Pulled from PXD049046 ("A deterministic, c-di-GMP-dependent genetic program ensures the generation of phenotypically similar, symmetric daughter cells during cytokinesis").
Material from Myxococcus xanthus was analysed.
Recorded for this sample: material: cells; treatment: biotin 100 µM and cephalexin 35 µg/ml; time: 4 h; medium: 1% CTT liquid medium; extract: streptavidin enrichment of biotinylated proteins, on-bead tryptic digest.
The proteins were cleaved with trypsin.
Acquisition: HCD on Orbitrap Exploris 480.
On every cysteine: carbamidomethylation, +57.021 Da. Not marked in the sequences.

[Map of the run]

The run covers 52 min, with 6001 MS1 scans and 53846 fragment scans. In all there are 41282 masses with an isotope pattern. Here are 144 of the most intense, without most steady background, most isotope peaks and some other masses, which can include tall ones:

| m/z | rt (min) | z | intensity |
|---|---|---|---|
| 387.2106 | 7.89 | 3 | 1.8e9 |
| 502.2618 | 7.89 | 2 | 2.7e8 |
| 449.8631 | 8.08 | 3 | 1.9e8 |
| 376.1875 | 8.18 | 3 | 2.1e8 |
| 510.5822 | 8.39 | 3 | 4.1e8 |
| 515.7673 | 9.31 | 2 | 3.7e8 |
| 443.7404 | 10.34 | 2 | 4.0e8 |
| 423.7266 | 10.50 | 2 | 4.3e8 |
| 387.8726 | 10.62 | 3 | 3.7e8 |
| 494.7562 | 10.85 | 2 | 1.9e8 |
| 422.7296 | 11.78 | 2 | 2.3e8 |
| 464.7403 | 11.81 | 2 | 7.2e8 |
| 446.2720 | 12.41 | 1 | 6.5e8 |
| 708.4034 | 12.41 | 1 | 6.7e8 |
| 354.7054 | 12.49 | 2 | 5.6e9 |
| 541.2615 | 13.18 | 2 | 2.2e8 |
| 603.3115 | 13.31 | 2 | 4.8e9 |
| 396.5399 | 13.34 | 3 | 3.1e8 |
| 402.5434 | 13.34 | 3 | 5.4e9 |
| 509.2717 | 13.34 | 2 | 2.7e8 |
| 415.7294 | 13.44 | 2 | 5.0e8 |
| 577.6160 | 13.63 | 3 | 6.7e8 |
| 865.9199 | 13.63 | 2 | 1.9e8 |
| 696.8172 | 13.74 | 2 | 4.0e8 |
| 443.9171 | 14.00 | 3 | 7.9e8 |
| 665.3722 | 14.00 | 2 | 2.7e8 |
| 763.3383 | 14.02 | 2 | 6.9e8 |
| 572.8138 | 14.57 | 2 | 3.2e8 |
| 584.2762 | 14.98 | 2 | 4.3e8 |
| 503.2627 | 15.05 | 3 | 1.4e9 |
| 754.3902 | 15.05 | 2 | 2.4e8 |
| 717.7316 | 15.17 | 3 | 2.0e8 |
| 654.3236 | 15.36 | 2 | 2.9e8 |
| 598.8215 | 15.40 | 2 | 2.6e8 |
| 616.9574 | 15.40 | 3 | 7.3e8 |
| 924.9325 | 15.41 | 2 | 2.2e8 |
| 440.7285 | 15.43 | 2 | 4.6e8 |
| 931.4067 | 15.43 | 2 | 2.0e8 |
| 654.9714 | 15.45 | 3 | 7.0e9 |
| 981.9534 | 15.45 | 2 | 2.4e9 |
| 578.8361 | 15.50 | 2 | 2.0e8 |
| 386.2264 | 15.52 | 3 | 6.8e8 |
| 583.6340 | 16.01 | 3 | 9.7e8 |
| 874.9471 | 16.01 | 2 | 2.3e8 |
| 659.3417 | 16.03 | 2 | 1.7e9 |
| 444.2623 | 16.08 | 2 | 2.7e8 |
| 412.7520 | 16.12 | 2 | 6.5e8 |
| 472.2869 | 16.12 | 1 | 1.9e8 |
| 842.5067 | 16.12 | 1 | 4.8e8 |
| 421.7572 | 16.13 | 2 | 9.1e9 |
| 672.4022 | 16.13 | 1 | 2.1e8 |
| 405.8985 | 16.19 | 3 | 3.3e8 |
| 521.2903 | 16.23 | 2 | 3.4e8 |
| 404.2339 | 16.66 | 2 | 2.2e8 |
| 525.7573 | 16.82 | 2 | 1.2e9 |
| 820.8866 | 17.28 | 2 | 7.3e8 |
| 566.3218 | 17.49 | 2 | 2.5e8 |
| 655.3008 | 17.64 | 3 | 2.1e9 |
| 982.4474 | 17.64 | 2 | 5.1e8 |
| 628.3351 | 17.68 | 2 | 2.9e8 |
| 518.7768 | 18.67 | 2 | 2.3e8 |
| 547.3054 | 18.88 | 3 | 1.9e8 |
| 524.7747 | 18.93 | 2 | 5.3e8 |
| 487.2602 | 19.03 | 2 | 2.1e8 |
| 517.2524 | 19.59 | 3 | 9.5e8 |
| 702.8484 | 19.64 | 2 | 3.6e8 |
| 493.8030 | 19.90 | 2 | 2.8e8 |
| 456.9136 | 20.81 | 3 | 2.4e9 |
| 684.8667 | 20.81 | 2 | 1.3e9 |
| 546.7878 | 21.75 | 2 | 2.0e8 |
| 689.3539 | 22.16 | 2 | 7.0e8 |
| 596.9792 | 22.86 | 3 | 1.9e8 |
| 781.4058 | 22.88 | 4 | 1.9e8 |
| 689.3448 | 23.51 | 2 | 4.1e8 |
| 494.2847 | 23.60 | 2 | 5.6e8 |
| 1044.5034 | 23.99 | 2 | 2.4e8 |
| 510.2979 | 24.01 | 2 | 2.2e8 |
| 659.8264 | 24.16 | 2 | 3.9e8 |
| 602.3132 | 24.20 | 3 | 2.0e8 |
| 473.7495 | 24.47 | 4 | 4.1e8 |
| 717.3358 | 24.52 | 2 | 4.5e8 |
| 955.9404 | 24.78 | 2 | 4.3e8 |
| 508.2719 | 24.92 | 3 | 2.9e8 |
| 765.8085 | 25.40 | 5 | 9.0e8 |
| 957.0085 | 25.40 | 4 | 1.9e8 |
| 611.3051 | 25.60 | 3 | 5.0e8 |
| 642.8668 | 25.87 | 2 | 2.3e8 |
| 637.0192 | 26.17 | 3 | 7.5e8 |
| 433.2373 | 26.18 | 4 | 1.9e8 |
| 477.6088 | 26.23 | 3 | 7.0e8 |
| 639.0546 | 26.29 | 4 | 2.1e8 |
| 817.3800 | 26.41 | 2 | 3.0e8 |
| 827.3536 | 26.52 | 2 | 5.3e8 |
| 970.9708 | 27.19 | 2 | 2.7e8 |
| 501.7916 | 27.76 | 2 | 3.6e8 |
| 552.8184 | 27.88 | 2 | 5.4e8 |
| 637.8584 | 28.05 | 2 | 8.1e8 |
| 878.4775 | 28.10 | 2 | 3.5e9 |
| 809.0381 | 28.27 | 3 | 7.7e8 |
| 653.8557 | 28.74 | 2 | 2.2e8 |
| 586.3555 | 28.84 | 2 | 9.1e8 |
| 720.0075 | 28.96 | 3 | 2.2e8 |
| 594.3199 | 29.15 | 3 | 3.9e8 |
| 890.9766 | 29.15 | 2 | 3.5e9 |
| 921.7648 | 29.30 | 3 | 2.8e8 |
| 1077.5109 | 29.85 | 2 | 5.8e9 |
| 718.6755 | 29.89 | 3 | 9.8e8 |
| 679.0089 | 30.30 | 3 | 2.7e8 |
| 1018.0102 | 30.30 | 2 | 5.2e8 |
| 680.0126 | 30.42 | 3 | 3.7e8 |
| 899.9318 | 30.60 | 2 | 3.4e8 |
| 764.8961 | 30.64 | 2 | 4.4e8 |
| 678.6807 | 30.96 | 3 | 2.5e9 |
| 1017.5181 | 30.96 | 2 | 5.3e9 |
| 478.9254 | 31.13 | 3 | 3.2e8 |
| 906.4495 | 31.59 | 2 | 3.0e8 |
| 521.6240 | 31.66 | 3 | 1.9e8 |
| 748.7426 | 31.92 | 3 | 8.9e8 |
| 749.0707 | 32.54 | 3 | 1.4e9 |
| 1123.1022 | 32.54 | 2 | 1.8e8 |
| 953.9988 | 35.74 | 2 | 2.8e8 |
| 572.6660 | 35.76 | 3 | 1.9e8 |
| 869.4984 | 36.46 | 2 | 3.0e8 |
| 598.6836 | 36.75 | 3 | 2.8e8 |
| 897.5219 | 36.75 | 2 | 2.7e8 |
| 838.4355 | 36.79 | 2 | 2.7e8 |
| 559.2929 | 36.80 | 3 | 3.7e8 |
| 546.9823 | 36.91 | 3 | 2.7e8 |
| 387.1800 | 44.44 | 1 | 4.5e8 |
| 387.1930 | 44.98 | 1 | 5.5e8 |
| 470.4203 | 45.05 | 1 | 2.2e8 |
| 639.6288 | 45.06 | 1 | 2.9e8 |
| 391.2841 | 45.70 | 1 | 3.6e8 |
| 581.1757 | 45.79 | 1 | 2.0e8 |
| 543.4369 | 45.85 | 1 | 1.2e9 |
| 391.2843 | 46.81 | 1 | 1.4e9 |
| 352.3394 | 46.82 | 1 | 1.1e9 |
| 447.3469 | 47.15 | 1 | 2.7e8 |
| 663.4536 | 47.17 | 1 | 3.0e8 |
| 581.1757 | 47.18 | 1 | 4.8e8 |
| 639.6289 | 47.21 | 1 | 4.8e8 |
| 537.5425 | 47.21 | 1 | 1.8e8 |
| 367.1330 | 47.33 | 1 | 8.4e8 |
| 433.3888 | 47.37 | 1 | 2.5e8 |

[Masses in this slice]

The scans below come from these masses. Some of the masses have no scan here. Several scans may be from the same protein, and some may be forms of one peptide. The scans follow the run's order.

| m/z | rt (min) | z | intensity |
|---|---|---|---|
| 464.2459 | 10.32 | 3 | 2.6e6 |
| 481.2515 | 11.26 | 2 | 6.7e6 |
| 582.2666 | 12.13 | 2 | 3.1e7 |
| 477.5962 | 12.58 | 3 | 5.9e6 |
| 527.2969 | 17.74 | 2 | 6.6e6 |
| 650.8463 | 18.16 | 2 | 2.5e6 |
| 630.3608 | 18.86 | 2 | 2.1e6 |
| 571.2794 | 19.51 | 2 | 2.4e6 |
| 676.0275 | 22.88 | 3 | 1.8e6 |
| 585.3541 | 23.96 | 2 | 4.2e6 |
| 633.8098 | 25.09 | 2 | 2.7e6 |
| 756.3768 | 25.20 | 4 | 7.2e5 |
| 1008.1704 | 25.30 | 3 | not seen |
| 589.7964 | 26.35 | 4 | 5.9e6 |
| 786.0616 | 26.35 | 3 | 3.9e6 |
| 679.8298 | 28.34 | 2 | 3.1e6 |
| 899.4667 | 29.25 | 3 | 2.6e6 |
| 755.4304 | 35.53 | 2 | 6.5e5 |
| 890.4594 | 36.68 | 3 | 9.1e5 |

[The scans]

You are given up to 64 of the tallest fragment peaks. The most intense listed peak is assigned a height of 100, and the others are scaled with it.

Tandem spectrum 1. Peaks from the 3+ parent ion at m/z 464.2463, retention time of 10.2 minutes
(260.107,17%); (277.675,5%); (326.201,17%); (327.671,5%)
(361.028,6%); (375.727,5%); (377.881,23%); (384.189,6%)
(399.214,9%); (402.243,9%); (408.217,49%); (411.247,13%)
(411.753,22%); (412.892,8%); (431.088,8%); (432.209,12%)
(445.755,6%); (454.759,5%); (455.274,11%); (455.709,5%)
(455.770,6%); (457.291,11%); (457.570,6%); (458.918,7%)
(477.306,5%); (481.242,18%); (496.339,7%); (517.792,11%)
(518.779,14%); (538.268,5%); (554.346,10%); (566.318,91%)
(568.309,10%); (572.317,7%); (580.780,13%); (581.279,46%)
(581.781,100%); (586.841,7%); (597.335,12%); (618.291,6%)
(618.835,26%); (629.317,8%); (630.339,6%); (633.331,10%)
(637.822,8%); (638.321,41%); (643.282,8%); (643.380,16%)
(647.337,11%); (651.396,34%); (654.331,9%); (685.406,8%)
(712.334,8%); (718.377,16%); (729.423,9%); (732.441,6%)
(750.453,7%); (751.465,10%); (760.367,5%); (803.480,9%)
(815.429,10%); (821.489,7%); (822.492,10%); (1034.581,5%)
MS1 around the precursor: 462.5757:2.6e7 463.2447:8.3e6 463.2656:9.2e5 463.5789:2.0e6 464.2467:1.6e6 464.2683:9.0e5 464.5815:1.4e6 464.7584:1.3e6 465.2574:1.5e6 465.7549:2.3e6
Interpretation: MQPPTGQPPPGKR
ID confidence: secure, 99%
Protein: DUF1285 domain-containing protein (BHS09_07110, A0AAE6KR56)
Peak assignments:
- b2, 260.107
- y5++, 277.675
- y6++, 326.201
- y11+++, 377.881
- int. PTGQ, 384.189
- y4, 457.291
- int. PPTGQ, 481.242
- y10++, 517.792
- y5, 554.346
- y11++, 566.318
- y12++, 630.339
- y6, 651.396
- y10, 1034.581

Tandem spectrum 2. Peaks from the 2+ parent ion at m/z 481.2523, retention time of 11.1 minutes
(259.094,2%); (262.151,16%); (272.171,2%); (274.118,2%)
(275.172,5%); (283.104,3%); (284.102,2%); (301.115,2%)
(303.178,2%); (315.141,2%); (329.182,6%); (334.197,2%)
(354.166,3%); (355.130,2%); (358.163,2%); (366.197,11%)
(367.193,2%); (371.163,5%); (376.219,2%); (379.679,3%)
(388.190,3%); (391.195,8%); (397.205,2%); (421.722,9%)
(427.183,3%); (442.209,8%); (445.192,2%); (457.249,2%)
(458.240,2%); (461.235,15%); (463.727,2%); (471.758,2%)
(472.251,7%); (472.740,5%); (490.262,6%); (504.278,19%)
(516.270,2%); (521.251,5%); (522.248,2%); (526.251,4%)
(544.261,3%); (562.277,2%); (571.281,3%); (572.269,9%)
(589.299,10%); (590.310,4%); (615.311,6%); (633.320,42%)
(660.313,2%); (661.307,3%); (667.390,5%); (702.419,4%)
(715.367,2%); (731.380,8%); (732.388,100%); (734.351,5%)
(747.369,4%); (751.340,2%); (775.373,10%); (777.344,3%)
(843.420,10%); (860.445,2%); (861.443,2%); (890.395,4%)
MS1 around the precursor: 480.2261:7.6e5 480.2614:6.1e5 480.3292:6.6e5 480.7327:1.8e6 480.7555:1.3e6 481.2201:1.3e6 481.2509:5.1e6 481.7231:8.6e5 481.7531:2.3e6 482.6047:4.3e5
Interpretation: TQVELESR
ID confidence: secure, 99%
Protein: Uncharacterized protein (MXAN_6084, Q1CZF4)
Peak assignments:
- y2, 262.151
- b3, 329.182
- y3, 391.195
- y7-H2O++, 421.722
- p-H2O++, 472.251
- p-NH3++, 472.740
- y4, 504.278
- y5-H2O, 615.311
- y5, 633.320
- y6-NH3, 715.367
- y6, 732.388
- y7-NH3, 843.420
- y7, 860.445
- y7 13C, 861.443

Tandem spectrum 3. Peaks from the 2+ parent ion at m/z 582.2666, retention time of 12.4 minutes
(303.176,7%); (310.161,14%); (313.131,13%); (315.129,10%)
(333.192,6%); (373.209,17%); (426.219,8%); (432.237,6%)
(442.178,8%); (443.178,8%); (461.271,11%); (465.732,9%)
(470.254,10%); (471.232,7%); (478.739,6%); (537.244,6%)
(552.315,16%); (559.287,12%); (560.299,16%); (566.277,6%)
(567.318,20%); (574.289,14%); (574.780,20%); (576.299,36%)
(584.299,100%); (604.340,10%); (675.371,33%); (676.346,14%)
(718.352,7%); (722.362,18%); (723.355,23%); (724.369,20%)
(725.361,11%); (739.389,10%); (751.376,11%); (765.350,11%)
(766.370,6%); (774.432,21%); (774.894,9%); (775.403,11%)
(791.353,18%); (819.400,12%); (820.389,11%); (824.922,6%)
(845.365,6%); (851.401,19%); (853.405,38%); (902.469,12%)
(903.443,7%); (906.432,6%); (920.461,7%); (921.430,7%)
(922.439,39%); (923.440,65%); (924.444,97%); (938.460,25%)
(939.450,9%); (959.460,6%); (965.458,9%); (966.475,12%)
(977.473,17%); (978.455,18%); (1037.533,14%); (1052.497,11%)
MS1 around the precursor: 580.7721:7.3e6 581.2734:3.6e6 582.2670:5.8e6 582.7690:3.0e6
Interpretation: no confident match

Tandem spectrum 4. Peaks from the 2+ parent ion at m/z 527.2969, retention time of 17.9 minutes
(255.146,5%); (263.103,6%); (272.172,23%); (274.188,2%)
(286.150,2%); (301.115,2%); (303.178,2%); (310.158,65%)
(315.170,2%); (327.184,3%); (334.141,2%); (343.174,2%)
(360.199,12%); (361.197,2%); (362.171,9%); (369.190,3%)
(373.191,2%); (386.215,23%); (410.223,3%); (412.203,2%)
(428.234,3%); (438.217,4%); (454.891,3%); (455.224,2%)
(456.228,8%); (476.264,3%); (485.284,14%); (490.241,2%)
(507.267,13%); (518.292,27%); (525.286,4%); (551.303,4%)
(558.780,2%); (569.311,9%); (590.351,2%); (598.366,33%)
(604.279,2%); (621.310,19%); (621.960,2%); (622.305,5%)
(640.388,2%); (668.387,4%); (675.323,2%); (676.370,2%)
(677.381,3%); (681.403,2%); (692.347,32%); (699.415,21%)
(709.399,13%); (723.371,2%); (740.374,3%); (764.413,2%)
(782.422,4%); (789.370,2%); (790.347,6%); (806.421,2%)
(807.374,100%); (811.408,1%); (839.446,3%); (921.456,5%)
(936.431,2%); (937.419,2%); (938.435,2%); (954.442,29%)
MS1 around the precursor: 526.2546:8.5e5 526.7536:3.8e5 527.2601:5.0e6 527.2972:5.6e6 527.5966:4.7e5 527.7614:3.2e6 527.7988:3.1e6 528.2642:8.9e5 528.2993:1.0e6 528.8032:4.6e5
Interpretation: K(+226.08)TLVNPR
ID confidence: probable, 90%
Protein: Cell shape-determining protein MreB (mreB, A0A7Y4M679)
Peak assignments:
- y2-NH3, 255.146
- y2, 272.172
- a1, 327.184
- y3-NH3, 369.190
- y3, 386.215
- a2, 428.234
- b2-H2O, 438.217
- b2, 456.228
- y4, 485.284
- p-H2O++, 518.292
- b3-H2O, 551.303
- b3, 569.311
- y5, 598.366
- y6-H2O, 681.403
- y6, 699.415
- b5-H2O, 764.413
- b5, 782.422

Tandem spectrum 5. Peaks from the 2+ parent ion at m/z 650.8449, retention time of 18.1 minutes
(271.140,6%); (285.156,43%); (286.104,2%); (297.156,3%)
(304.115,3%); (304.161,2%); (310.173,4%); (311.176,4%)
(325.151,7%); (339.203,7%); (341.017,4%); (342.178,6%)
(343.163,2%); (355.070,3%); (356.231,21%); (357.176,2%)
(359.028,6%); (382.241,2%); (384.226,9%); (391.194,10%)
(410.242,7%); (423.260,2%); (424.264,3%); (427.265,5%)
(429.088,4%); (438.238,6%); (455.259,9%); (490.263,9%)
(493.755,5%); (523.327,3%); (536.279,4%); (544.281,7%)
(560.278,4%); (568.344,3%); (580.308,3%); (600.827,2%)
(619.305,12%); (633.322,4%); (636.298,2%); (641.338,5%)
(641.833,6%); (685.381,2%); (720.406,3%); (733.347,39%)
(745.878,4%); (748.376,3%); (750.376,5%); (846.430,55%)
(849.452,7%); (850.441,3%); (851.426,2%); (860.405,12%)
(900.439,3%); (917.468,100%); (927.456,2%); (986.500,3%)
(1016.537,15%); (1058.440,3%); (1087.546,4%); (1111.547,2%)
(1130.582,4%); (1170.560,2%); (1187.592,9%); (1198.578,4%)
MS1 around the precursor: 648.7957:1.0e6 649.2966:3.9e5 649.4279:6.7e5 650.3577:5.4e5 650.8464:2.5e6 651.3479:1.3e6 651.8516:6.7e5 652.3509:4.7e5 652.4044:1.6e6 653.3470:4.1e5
Interpretation: LGNVALNEVSER
ID confidence: secure, 99%
Protein: Oxidase, FAD binding (MXAN_1676, Q1DBP5)
Peak assignments:
- int. GNV, 271.140
- b3, 285.156
- y2, 304.161
- int. NEV-H2O, 325.151
- int. GNVA, 342.178
- int. NEV, 343.163
- a4, 356.231
- int. LNE, 357.176
- b4, 384.226
- y3, 391.194
- a5, 427.265
- b5-NH3, 438.238
- b5, 455.259
- y4, 490.263
- b6, 568.344
- y5, 619.305
- p-H2O++, 641.833
- y6, 733.347
- y7, 846.430
- y8-NH3, 900.439
- y8, 917.468
- y9, 1016.537
- y10, 1130.582
- y11-NH3, 1170.560
- y11, 1187.592
Another precursor seems to contribute: VLTHEALGFGQK (2+), giving y5 536.279, b5 580.308, y7 720.406, y8 849.452, y9 986.500, y10 1087.546

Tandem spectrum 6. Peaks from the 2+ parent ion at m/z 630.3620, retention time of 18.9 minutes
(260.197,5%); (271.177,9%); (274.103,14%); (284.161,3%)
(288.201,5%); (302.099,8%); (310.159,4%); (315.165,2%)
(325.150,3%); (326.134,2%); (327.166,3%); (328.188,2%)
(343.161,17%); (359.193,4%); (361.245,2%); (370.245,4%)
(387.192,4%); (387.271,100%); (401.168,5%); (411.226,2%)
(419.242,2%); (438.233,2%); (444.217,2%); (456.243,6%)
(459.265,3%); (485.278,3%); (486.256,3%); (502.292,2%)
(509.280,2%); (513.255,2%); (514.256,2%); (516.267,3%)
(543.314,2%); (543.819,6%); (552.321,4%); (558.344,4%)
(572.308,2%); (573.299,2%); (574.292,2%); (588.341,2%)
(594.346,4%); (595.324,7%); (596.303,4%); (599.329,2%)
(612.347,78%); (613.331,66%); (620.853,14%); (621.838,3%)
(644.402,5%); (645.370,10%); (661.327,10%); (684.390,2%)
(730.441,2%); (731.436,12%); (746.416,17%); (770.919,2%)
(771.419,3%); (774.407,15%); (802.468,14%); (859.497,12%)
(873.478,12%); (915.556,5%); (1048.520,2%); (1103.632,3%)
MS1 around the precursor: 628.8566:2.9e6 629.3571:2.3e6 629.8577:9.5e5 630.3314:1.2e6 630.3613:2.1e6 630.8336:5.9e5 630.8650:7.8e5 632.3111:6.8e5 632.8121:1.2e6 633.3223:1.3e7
Interpretation: GVSTLASPSVITK
ID confidence: probable, 90%
Protein: Glycosyl transferase family 2 (BHS09_26975, A0AAE6G449)
Peak assignments:
- b4-H2O, 327.166
- y3, 361.245
- y11-H2O++, 543.314
- y11++, 552.321
- y6, 644.402
- y7, 731.436
- y8, 802.468
- y9, 915.556
- y11, 1103.632

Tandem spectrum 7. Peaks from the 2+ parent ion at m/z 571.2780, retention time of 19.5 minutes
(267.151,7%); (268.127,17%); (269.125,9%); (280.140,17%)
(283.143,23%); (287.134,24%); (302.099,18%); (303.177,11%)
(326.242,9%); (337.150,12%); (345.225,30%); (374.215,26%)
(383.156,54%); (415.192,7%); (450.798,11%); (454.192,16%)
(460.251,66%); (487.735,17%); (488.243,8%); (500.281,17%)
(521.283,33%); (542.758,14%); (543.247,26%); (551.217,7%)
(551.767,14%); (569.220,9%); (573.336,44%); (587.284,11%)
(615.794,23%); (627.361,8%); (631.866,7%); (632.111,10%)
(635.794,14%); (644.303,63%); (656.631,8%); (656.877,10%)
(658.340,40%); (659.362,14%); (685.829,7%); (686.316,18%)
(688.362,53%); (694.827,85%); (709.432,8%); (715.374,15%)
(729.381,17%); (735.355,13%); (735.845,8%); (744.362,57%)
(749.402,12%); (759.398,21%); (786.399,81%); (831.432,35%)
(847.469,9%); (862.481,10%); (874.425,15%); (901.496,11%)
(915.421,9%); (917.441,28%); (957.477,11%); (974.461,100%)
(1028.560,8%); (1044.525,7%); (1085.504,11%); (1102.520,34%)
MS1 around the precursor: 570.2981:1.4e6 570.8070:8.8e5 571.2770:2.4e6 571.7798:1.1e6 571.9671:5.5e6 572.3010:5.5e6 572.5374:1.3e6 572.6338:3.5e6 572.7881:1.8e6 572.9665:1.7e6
Interpretation: (+42.01)-NEPTAVTDPR
ID confidence: probable, 90%
Protein: Protein kinase (HNV28_27070, A0A7Y4IMF5)
Peak assignments:
- b3, 383.156
- y4, 488.243
- y6, 658.340
- y7, 759.398
Another precursor seems to contribute: IIVTGGAQGMGAHFAQR (3+), giving y2 303.177, b3 326.242, y3 374.215, y4 521.283, y6 729.381, y7 786.399, y8 917.441, y9 974.461, y10 1102.520

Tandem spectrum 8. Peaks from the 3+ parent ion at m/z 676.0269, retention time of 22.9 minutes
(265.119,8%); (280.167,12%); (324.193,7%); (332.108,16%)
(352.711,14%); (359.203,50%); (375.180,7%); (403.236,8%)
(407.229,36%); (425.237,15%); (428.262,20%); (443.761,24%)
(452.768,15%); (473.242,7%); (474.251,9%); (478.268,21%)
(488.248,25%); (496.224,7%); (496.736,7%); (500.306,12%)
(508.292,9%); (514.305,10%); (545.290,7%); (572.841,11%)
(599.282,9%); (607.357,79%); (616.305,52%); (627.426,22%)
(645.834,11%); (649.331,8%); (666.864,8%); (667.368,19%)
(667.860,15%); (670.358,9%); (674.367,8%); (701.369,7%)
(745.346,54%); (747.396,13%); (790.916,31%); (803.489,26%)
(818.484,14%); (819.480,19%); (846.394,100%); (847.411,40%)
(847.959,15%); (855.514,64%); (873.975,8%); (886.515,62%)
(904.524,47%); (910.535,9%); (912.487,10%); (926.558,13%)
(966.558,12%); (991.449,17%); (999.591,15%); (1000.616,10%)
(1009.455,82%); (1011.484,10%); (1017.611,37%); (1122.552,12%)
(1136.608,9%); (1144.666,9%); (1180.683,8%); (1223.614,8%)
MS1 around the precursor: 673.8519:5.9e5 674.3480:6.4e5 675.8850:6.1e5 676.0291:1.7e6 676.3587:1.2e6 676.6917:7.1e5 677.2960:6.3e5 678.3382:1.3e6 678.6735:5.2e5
Interpretation: LLSHGVPVTIYTEQEPSR
ID confidence: secure, 99%
Protein: Monooxygenase subunit (MXAN_3122, Q1D7P8)
Peak assignments:
- int. YT, 265.119
- b7++, 352.711
- y3, 359.203
- b9-H2O++, 443.761
- b9++, 452.768
- y4, 488.248
- y8-H2O++, 496.224
- b10-H2O++, 500.306
- b5, 508.292
- y5-NH3, 599.282
- b6, 607.357
- y5, 616.305
- p-NH3+++, 670.358
- y6, 745.346
- b8, 803.489
- y7, 846.394
- b9-H2O, 886.515
- b9, 904.524
- y8-H2O, 991.449
- b10-H2O, 999.591
- y8, 1009.455
- b10, 1017.611
- y9, 1122.552
- b11, 1180.683
- y10, 1223.614

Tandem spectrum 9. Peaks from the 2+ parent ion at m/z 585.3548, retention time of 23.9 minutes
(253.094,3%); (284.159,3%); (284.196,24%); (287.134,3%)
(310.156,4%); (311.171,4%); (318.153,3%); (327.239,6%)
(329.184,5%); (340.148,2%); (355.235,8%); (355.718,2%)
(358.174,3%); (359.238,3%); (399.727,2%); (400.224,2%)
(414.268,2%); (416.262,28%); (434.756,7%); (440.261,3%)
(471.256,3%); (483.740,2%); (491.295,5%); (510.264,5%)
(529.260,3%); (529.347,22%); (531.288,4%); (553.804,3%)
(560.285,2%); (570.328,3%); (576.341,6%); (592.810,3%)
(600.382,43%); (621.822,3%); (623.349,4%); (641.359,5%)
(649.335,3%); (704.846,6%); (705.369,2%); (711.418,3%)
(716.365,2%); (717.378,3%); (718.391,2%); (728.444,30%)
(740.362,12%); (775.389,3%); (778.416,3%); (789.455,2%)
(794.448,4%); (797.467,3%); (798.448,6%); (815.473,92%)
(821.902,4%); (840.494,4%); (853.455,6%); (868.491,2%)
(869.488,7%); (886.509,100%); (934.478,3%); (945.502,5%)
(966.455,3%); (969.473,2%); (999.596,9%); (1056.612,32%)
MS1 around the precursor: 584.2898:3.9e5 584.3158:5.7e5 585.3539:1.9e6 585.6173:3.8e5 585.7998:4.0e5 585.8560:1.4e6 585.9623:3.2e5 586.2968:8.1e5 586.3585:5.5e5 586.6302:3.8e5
Interpretation: IGIASQALGIAR
ID confidence: secure, 99%
Protein: Cyclohexane-1-carbonyl-CoA dehydrogenase (BHS09_18725, A0AAE6G183)
Peak assignments:
- b3, 284.196
- int. ASQ, 287.134
- a4, 327.239
- int. GIAS, 329.184
- b4, 355.235
- int. ASQA, 358.174
- y3, 359.238
- y8-NH3++, 399.727
- y4, 416.262
- y9-H2O++, 434.756
- y10-H2O++, 491.295
- y5, 529.347
- b6, 570.328
- p-H2O++, 576.341
- y6, 600.382
- b7-H2O, 623.349
- b7, 641.359
- y7-NH3, 711.418
- y7, 728.444
- b9-NH3, 794.448
- y8-H2O, 797.467
- y8-NH3, 798.448
- y8, 815.473
- y9-H2O, 868.491
- y9-NH3, 869.488
- y9, 886.509
- y10, 999.596
- y11, 1056.612

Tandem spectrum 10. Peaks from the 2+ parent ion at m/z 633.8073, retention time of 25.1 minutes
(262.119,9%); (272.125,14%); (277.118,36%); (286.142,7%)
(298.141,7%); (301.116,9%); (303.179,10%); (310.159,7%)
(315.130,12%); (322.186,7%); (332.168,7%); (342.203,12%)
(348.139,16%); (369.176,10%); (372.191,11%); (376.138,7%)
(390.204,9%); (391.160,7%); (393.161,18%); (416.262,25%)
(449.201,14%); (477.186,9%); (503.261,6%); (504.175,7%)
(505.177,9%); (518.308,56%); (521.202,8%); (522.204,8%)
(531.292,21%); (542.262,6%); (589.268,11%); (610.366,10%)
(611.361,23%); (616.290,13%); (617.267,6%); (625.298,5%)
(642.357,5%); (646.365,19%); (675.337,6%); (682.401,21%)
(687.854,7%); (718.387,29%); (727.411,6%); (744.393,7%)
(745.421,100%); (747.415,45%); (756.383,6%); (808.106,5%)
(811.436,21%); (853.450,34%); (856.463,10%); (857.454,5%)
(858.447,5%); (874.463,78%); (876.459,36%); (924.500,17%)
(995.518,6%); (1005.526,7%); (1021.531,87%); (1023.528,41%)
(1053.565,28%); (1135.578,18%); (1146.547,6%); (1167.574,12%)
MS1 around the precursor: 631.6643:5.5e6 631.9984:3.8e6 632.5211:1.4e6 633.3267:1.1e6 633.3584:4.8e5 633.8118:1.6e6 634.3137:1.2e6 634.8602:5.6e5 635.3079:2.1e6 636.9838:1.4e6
Interpretation: MNFELTDIQR
ID confidence: probable, 90%
Protein: Cyclohexane-1-carbonyl-CoA dehydrogenase (BHS09_18725, A0AAE6G183)
Peak assignments:
- y2, 303.179
- int. FEL-H2O, 372.191
- b3-NH3, 376.138
- int. FEL, 390.204
- int. NFE, 391.160
- b3, 393.161
- y3, 416.262
- b4-NH3, 505.177
- b4, 522.204
- y4, 531.292
- p-NH3++, 625.298
- y6-H2O, 727.411
- y6, 745.421
- y7-H2O, 856.463
- y7, 874.463
- y8, 1021.531
- y9, 1135.578
Another precursor seems to contribute: VGDAAPDFTVFK (2+), giving b3 272.125, y7 853.450, y9 995.518, y11 1167.574

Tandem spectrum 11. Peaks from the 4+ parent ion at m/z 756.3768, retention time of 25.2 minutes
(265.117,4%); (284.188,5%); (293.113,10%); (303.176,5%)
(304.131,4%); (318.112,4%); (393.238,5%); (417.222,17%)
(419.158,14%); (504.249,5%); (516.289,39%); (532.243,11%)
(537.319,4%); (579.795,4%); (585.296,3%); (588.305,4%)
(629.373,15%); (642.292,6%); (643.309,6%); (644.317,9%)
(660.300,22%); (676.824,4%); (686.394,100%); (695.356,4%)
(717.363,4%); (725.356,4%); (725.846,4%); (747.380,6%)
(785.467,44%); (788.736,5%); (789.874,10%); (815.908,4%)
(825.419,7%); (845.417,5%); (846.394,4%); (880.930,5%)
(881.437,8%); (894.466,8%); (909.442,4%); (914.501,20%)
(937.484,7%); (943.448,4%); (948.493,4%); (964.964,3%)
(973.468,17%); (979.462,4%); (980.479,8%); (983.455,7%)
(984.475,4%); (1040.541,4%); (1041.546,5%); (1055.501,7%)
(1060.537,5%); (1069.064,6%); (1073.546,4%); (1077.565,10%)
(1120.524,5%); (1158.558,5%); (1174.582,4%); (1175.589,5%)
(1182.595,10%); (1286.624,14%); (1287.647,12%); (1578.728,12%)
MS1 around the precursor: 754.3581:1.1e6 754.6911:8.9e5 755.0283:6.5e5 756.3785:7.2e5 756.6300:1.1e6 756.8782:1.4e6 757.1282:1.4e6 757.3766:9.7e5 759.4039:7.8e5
Interpretation: TMADIQPEGPPPRPAAMGQYEVGIVNQR
ID confidence: secure, 99%
Protein: Uncharacterized protein (MXAN_6084, Q1CZF4)
Peak assignments:
- int. YE-CO, 265.117
- int. YE, 293.113
- y2, 303.176
- b3, 304.131
- int. MAD, 318.112
- y7++, 393.238
- y3, 417.222
- b4, 419.158
- a5, 504.249
- y4, 516.289
- b5, 532.243
- y5, 629.373
- b6-H2O, 642.292
- b6, 660.300
- y6, 686.394
- y7, 785.467
- b17++, 880.930
- b17++ 13C, 881.437
- b18++, 909.442
- y8, 914.501
- b19-NH3++, 964.964
- b19++, 973.468
- y19++, 1040.541
- y9-NH3, 1060.537
- y20++, 1069.064
- y9, 1077.565

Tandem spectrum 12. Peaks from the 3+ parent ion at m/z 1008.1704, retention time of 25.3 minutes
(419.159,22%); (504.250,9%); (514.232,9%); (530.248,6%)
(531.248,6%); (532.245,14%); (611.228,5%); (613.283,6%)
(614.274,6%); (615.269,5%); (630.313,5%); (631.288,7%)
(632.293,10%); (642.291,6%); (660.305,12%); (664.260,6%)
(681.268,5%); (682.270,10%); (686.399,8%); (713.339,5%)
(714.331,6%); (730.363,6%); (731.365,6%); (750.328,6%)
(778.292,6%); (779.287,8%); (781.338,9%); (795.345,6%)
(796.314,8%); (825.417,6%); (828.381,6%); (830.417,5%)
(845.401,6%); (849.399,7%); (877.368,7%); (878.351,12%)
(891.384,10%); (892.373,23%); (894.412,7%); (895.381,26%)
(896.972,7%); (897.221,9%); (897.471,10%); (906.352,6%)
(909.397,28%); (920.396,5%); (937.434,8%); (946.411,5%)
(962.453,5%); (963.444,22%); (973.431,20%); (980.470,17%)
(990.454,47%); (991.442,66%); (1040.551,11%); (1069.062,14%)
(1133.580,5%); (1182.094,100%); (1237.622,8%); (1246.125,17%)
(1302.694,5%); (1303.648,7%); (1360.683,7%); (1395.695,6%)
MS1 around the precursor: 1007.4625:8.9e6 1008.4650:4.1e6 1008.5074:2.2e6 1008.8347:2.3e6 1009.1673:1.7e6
Same neutral mass as scan 11, at another charge and at about the same time. Recurring here: that scan's b4, b5, b6, y6, y19++ and y20++.
Interpretation: TMADIQPEGPPPRPAAMGQYEVGIVNQR
ID confidence: probable, 90%
Protein: Uncharacterized protein (MXAN_6084, Q1CZF4)
Peak assignments:
- b4, 419.159
- a5, 504.250
- b5-H2O, 514.232
- b5, 532.245
- b6-H2O, 642.291
- b6, 660.305
- y6, 686.399
- y8-NH3, 897.471
- y19++, 1040.551
- y20++, 1069.062
- y21++, 1133.580
- y22++, 1182.094
- y23-NH3++, 1237.622
- y23++, 1246.125
- y24++, 1302.694
- b25++, 1303.648
- b26++, 1360.683
- y26++, 1395.695

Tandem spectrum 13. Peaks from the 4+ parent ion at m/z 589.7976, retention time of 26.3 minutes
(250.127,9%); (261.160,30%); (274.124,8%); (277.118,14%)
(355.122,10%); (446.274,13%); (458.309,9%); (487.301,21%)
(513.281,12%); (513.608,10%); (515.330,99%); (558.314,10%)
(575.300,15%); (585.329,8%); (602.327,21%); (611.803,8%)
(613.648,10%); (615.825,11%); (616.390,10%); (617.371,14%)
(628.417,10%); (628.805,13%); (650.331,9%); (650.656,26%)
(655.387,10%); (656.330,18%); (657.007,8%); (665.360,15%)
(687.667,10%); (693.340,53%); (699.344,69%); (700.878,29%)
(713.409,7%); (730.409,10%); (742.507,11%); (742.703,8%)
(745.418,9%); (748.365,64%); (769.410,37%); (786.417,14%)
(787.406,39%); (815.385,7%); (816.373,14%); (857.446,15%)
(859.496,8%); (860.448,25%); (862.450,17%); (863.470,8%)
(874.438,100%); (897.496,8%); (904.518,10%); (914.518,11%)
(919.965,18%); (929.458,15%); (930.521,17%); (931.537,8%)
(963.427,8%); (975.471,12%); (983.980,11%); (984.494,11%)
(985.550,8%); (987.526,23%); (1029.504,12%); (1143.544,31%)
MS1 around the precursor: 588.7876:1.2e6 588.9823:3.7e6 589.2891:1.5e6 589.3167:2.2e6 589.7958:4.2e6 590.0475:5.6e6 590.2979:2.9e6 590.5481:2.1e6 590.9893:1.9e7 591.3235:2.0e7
Interpretation: LFEQDWHAVDKISGQDQALR
ID confidence: secure, 99%
Protein: Uncharacterized protein (MXAN_6084, Q1CZF4)
Peak assignments:
- b2, 261.160
- int. FE, 277.118
- y4, 487.301
- y14+++, 513.281
- y10++, 558.314
- y15+++, 575.300
- y5, 602.327
- y16+++, 613.648
- y11++, 615.825
- y17+++, 656.330
- y12++, 665.360
- y18+++, 699.344
- y13++, 700.878
- y19+++, 748.365
- y14++, 769.410
- y7, 787.406
- y15++, 862.450
- y8, 874.438
- y16++, 919.965
- y17-NH3++, 975.471
- y17++, 983.980
- y9, 987.526

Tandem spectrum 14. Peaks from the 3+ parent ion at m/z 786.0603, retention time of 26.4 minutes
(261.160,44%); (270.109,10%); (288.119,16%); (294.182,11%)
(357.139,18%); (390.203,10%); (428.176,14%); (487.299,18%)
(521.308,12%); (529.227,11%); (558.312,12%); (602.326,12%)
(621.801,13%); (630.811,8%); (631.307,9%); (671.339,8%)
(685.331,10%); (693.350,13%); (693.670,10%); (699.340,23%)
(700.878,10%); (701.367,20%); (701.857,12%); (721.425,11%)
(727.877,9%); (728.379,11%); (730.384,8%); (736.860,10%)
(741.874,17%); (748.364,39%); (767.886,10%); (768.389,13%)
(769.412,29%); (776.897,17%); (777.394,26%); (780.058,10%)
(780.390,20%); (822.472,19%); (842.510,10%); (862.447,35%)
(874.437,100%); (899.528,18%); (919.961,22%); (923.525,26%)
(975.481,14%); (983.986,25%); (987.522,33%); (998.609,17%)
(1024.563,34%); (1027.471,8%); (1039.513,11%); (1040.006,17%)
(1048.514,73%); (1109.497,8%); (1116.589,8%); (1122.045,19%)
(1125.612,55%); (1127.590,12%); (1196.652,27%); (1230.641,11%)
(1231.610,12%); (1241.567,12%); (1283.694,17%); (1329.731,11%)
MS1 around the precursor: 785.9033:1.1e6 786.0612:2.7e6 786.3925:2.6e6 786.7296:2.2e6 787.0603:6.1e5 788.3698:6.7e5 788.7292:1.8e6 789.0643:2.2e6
Same neutral mass as scan 13, at another charge and at about the same time. The peaks in common include that scan's y10++, y13++, y14++, y15++, y16++, y17++, y18+++ and y19+++.
Interpretation: LFEQDWHAVDKISGQDQALR
ID confidence: secure, 99%
Protein: Uncharacterized protein (MXAN_6084, Q1CZF4)
Peak assignments:
- b2, 261.160
- b3, 390.203
- y4, 487.299
- y10++, 558.312
- y5, 602.326
- b11++, 685.331
- y18+++, 699.340
- y13++, 700.878
- y6, 730.384
- b12++, 741.874
- y19+++, 748.364
- y14++, 769.412
- p-H2O+++, 780.058
- p-NH3+++, 780.390
- y15++, 862.447
- y8, 874.437
- y16++, 919.961
- y17-NH3++, 975.481
- y17++, 983.986
- y9, 987.522
- b8, 1027.471
- y18-H2O++, 1039.513
- y18-NH3++, 1040.006
- y18++, 1048.514
- b9-NH3, 1109.497
- y19++, 1122.045
- y11, 1230.641
- b10, 1241.567

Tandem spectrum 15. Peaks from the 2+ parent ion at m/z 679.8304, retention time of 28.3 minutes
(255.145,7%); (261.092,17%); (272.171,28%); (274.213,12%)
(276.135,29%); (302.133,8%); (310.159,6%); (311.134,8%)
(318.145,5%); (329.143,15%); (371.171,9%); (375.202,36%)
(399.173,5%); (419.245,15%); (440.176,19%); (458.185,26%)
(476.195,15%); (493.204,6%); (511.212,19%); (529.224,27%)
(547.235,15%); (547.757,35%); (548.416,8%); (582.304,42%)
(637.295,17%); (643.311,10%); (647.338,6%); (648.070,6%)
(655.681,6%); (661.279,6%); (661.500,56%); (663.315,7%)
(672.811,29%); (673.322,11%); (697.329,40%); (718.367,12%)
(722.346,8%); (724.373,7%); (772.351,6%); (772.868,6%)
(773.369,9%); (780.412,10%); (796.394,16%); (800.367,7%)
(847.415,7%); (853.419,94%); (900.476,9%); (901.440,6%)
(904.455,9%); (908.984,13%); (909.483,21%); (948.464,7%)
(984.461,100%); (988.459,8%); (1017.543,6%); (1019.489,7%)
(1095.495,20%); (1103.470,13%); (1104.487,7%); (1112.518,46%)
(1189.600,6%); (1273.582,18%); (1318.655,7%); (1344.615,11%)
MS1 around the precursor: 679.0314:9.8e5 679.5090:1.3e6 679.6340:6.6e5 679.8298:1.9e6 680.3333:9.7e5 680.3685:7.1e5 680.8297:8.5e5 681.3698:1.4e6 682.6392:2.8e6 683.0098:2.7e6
Interpretation: VFQMGVDYFPR
ID confidence: secure, 99%
Protein: Glycosyl transferase family 2 (BHS09_26975, A0AAE6G449)
Peak assignments:
- y2-NH3, 255.145
- y2, 272.171
- int. FQ, 276.135
- b3, 375.202
- y9-H2O++, 547.757
- y4, 582.304
- y5, 697.329
- y6, 796.394
- y7, 853.419
- y8, 984.461
- y9-NH3, 1095.495
- y9, 1112.518

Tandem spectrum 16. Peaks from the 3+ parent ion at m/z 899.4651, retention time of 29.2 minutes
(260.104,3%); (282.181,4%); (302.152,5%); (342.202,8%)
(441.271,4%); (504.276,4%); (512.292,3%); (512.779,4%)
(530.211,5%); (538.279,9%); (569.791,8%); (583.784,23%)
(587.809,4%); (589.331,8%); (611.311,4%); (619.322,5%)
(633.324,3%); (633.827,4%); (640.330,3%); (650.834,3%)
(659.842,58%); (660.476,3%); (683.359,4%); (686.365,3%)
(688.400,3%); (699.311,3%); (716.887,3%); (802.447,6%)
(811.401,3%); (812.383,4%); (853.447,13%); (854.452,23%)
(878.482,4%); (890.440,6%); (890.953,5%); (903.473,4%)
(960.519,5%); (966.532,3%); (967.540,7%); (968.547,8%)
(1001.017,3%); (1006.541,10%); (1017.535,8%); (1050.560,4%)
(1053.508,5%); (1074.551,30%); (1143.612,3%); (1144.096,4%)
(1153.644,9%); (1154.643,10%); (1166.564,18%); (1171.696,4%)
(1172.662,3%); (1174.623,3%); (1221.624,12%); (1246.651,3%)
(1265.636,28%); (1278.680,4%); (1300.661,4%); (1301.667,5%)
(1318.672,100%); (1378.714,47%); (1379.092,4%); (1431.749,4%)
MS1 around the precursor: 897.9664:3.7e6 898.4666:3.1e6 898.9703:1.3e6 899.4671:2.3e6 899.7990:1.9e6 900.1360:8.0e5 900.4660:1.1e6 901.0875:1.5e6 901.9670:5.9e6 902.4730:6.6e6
Interpretation: LVEVATQHGACVIPFGGGTNVTEALR
ID confidence: secure, 99%
Protein: Oxidase, FAD binding (MXAN_1676, Q1DBP5)
Peak assignments:
- int. PFG, 302.152
- b3, 342.202
- b4, 441.271
- b11++, 583.784
- y5, 589.331
- y12++, 611.311
- b12++, 633.324
- b12++ 13C, 633.827
- y13-H2O++, 650.834
- y13++, 659.842
- y6, 688.400
- y7, 802.447
- b8, 878.482
- y9, 960.519
- b10, 1006.541
- y10, 1017.535
- y11, 1074.551
- b11, 1166.564
- y12, 1221.624
- b12, 1265.636
- y13-H2O, 1300.661
- y13-NH3, 1301.667
- y13, 1318.672
- b13, 1378.714
- y14, 1431.749

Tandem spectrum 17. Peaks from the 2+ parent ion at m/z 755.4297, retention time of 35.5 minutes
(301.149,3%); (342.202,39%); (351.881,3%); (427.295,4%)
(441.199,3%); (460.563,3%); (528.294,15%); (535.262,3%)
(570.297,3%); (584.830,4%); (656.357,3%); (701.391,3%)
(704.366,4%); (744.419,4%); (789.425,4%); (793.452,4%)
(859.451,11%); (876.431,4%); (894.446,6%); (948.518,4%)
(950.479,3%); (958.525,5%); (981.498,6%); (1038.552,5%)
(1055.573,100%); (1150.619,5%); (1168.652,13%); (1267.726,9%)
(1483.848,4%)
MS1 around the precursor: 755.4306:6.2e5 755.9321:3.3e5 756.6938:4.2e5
Interpretation: LEVLPVDLDVLER
ID confidence: secure, 99%
Protein: Monooxygenase subunit (MXAN_3122, Q1D7P8)
Peak assignments:
- b3, 342.202
- y9++, 528.294
- y10++, 584.830
- y6, 744.419
- y7, 859.451
- y8, 958.525
- y9-NH3, 1038.552
- y9, 1055.573
- y10, 1168.652
- y11, 1267.726

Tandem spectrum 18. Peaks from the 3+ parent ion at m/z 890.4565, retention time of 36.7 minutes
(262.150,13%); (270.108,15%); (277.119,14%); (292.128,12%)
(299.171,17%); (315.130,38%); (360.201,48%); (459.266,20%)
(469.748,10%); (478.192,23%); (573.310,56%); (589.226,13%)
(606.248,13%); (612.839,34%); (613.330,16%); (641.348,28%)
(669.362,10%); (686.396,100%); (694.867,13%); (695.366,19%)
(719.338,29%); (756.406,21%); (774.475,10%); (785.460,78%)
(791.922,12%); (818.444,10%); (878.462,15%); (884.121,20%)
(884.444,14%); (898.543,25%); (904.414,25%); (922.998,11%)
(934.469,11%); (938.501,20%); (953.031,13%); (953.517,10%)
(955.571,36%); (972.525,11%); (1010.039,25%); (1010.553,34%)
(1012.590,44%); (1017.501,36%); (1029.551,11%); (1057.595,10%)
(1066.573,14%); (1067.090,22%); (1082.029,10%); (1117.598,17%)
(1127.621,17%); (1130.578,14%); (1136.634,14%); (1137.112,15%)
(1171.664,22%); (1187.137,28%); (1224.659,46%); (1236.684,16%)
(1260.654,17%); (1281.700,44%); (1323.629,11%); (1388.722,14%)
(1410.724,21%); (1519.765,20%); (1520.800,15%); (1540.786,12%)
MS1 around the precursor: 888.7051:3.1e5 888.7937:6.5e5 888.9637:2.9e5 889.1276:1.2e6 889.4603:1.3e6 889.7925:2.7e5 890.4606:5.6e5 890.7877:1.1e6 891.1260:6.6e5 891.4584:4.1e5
Interpretation: DAQYQLGQLLEEGPDGGLVLNVGQR
ID confidence: secure, 99%
Protein: DUF1285 domain-containing protein (BHS09_07110, A0AAE6KR56)
Peak assignments:
- int. GPD, 270.108
- int. QY, 292.128
- int. QLG, 299.171
- b3, 315.130
- y3, 360.201
- y4, 459.266
- b4, 478.192
- y5, 573.310
- b5-NH3, 589.226
- b5, 606.248
- y12++, 612.839
- y13++, 641.348
- y6-NH3, 669.362
- y6, 686.396
- b6, 719.338
- y7, 785.460
- p-H2O+++, 884.444
- y8, 898.543
- b8, 904.414
- y18-H2O++, 938.501
- y9, 955.571
- y10, 1012.590
- b9, 1017.501
- y11, 1127.621
- b10, 1130.578
- y12, 1224.659
- y13, 1281.700
- y14, 1410.724

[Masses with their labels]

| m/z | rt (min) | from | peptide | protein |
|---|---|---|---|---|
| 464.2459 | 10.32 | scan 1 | MQPPTGQPPPGKR | DUF1285 domain-containing protein (A0AAE6KR56) |
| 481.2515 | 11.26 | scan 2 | TQVELESR | Uncharacterized protein (Q1CZF4) |
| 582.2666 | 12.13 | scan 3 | unknown | - |
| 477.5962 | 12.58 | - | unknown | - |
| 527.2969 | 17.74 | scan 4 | K(+226.08)TLVNPR | mreB |
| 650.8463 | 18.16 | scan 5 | LGNVALNEVSER | Oxidase, FAD binding (Q1DBP5) |
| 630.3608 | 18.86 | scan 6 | GVSTLASPSVITK | Glycosyl transferase family 2 (A0AAE6G449) |
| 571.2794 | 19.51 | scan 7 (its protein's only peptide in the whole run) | (+42.01)-NEPTAVTDPR | Protein kinase (A0A7Y4IMF5) (rests on one peptide) |
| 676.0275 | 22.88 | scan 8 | LLSHGVPVTIYTEQEPSR | Monooxygenase subunit (Q1D7P8) |
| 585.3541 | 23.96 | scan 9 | IGIASQALGIAR | Cyclohexane-1-carbonyl-CoA dehydrogenase (A0AAE6G183) |
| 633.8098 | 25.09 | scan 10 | MNFELTDIQR | Cyclohexane-1-carbonyl-CoA dehydrogenase (A0AAE6G183) |
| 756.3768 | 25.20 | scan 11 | TMADIQPEGPPPRPAAMGQYEVGIVNQR | Uncharacterized protein (Q1CZF4) |
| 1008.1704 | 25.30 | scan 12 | TMADIQPEGPPPRPAAMGQYEVGIVNQR | Uncharacterized protein (Q1CZF4) |
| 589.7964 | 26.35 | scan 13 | LFEQDWHAVDKISGQDQALR | Uncharacterized protein (Q1CZF4) |
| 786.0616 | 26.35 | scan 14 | LFEQDWHAVDKISGQDQALR | Uncharacterized protein (Q1CZF4) |
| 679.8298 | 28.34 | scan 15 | VFQMGVDYFPR | Glycosyl transferase family 2 (A0AAE6G449) |
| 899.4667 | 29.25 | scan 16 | LVEVATQHGACVIPFGGGTNVTEALR | Oxidase, FAD binding (Q1DBP5) |
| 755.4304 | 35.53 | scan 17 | LEVLPVDLDVLER | Monooxygenase subunit (Q1D7P8) |
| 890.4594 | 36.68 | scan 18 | DAQYQLGQLLEEGPDGGLVLNVGQR | DUF1285 domain-containing protein (A0AAE6KR56) |

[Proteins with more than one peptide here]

- Scans 1 and 18: 2 peptides of DUF1285 domain-containing protein (BHS09_07110, A0AAE6KR56). These scans cover residues 5-17 and 134-158 of its 173 residues.
- Scans 2, 11, 12, 13 and 14: 3 peptides of Uncharacterized protein (MXAN_6084, Q1CZF4). These scans cover residues 4-11 and 56-103 of its 155 residues.
- Scans 5 and 16: 2 peptides of Oxidase, FAD binding (MXAN_1676, Q1DBP5). These scans cover residues 11-22 and 180-205 of its 631 residues.
- Scans 6 and 15: 2 peptides of Glycosyl transferase family 2 (BHS09_26975, A0AAE6G449). These scans cover residues 196-206 and 209-221 of its 263 residues.
- Scans 8 and 17: 2 peptides of Monooxygenase subunit (MXAN_3122, Q1D7P8). These scans cover residues 20-37 and 119-131 of its 440 residues.
- Scans 9 and 10: 2 peptides of Cyclohexane-1-carbonyl-CoA dehydrogenase (BHS09_18725, A0AAE6G183). These scans cover residues 1-10 and 244-255 of its 380 residues.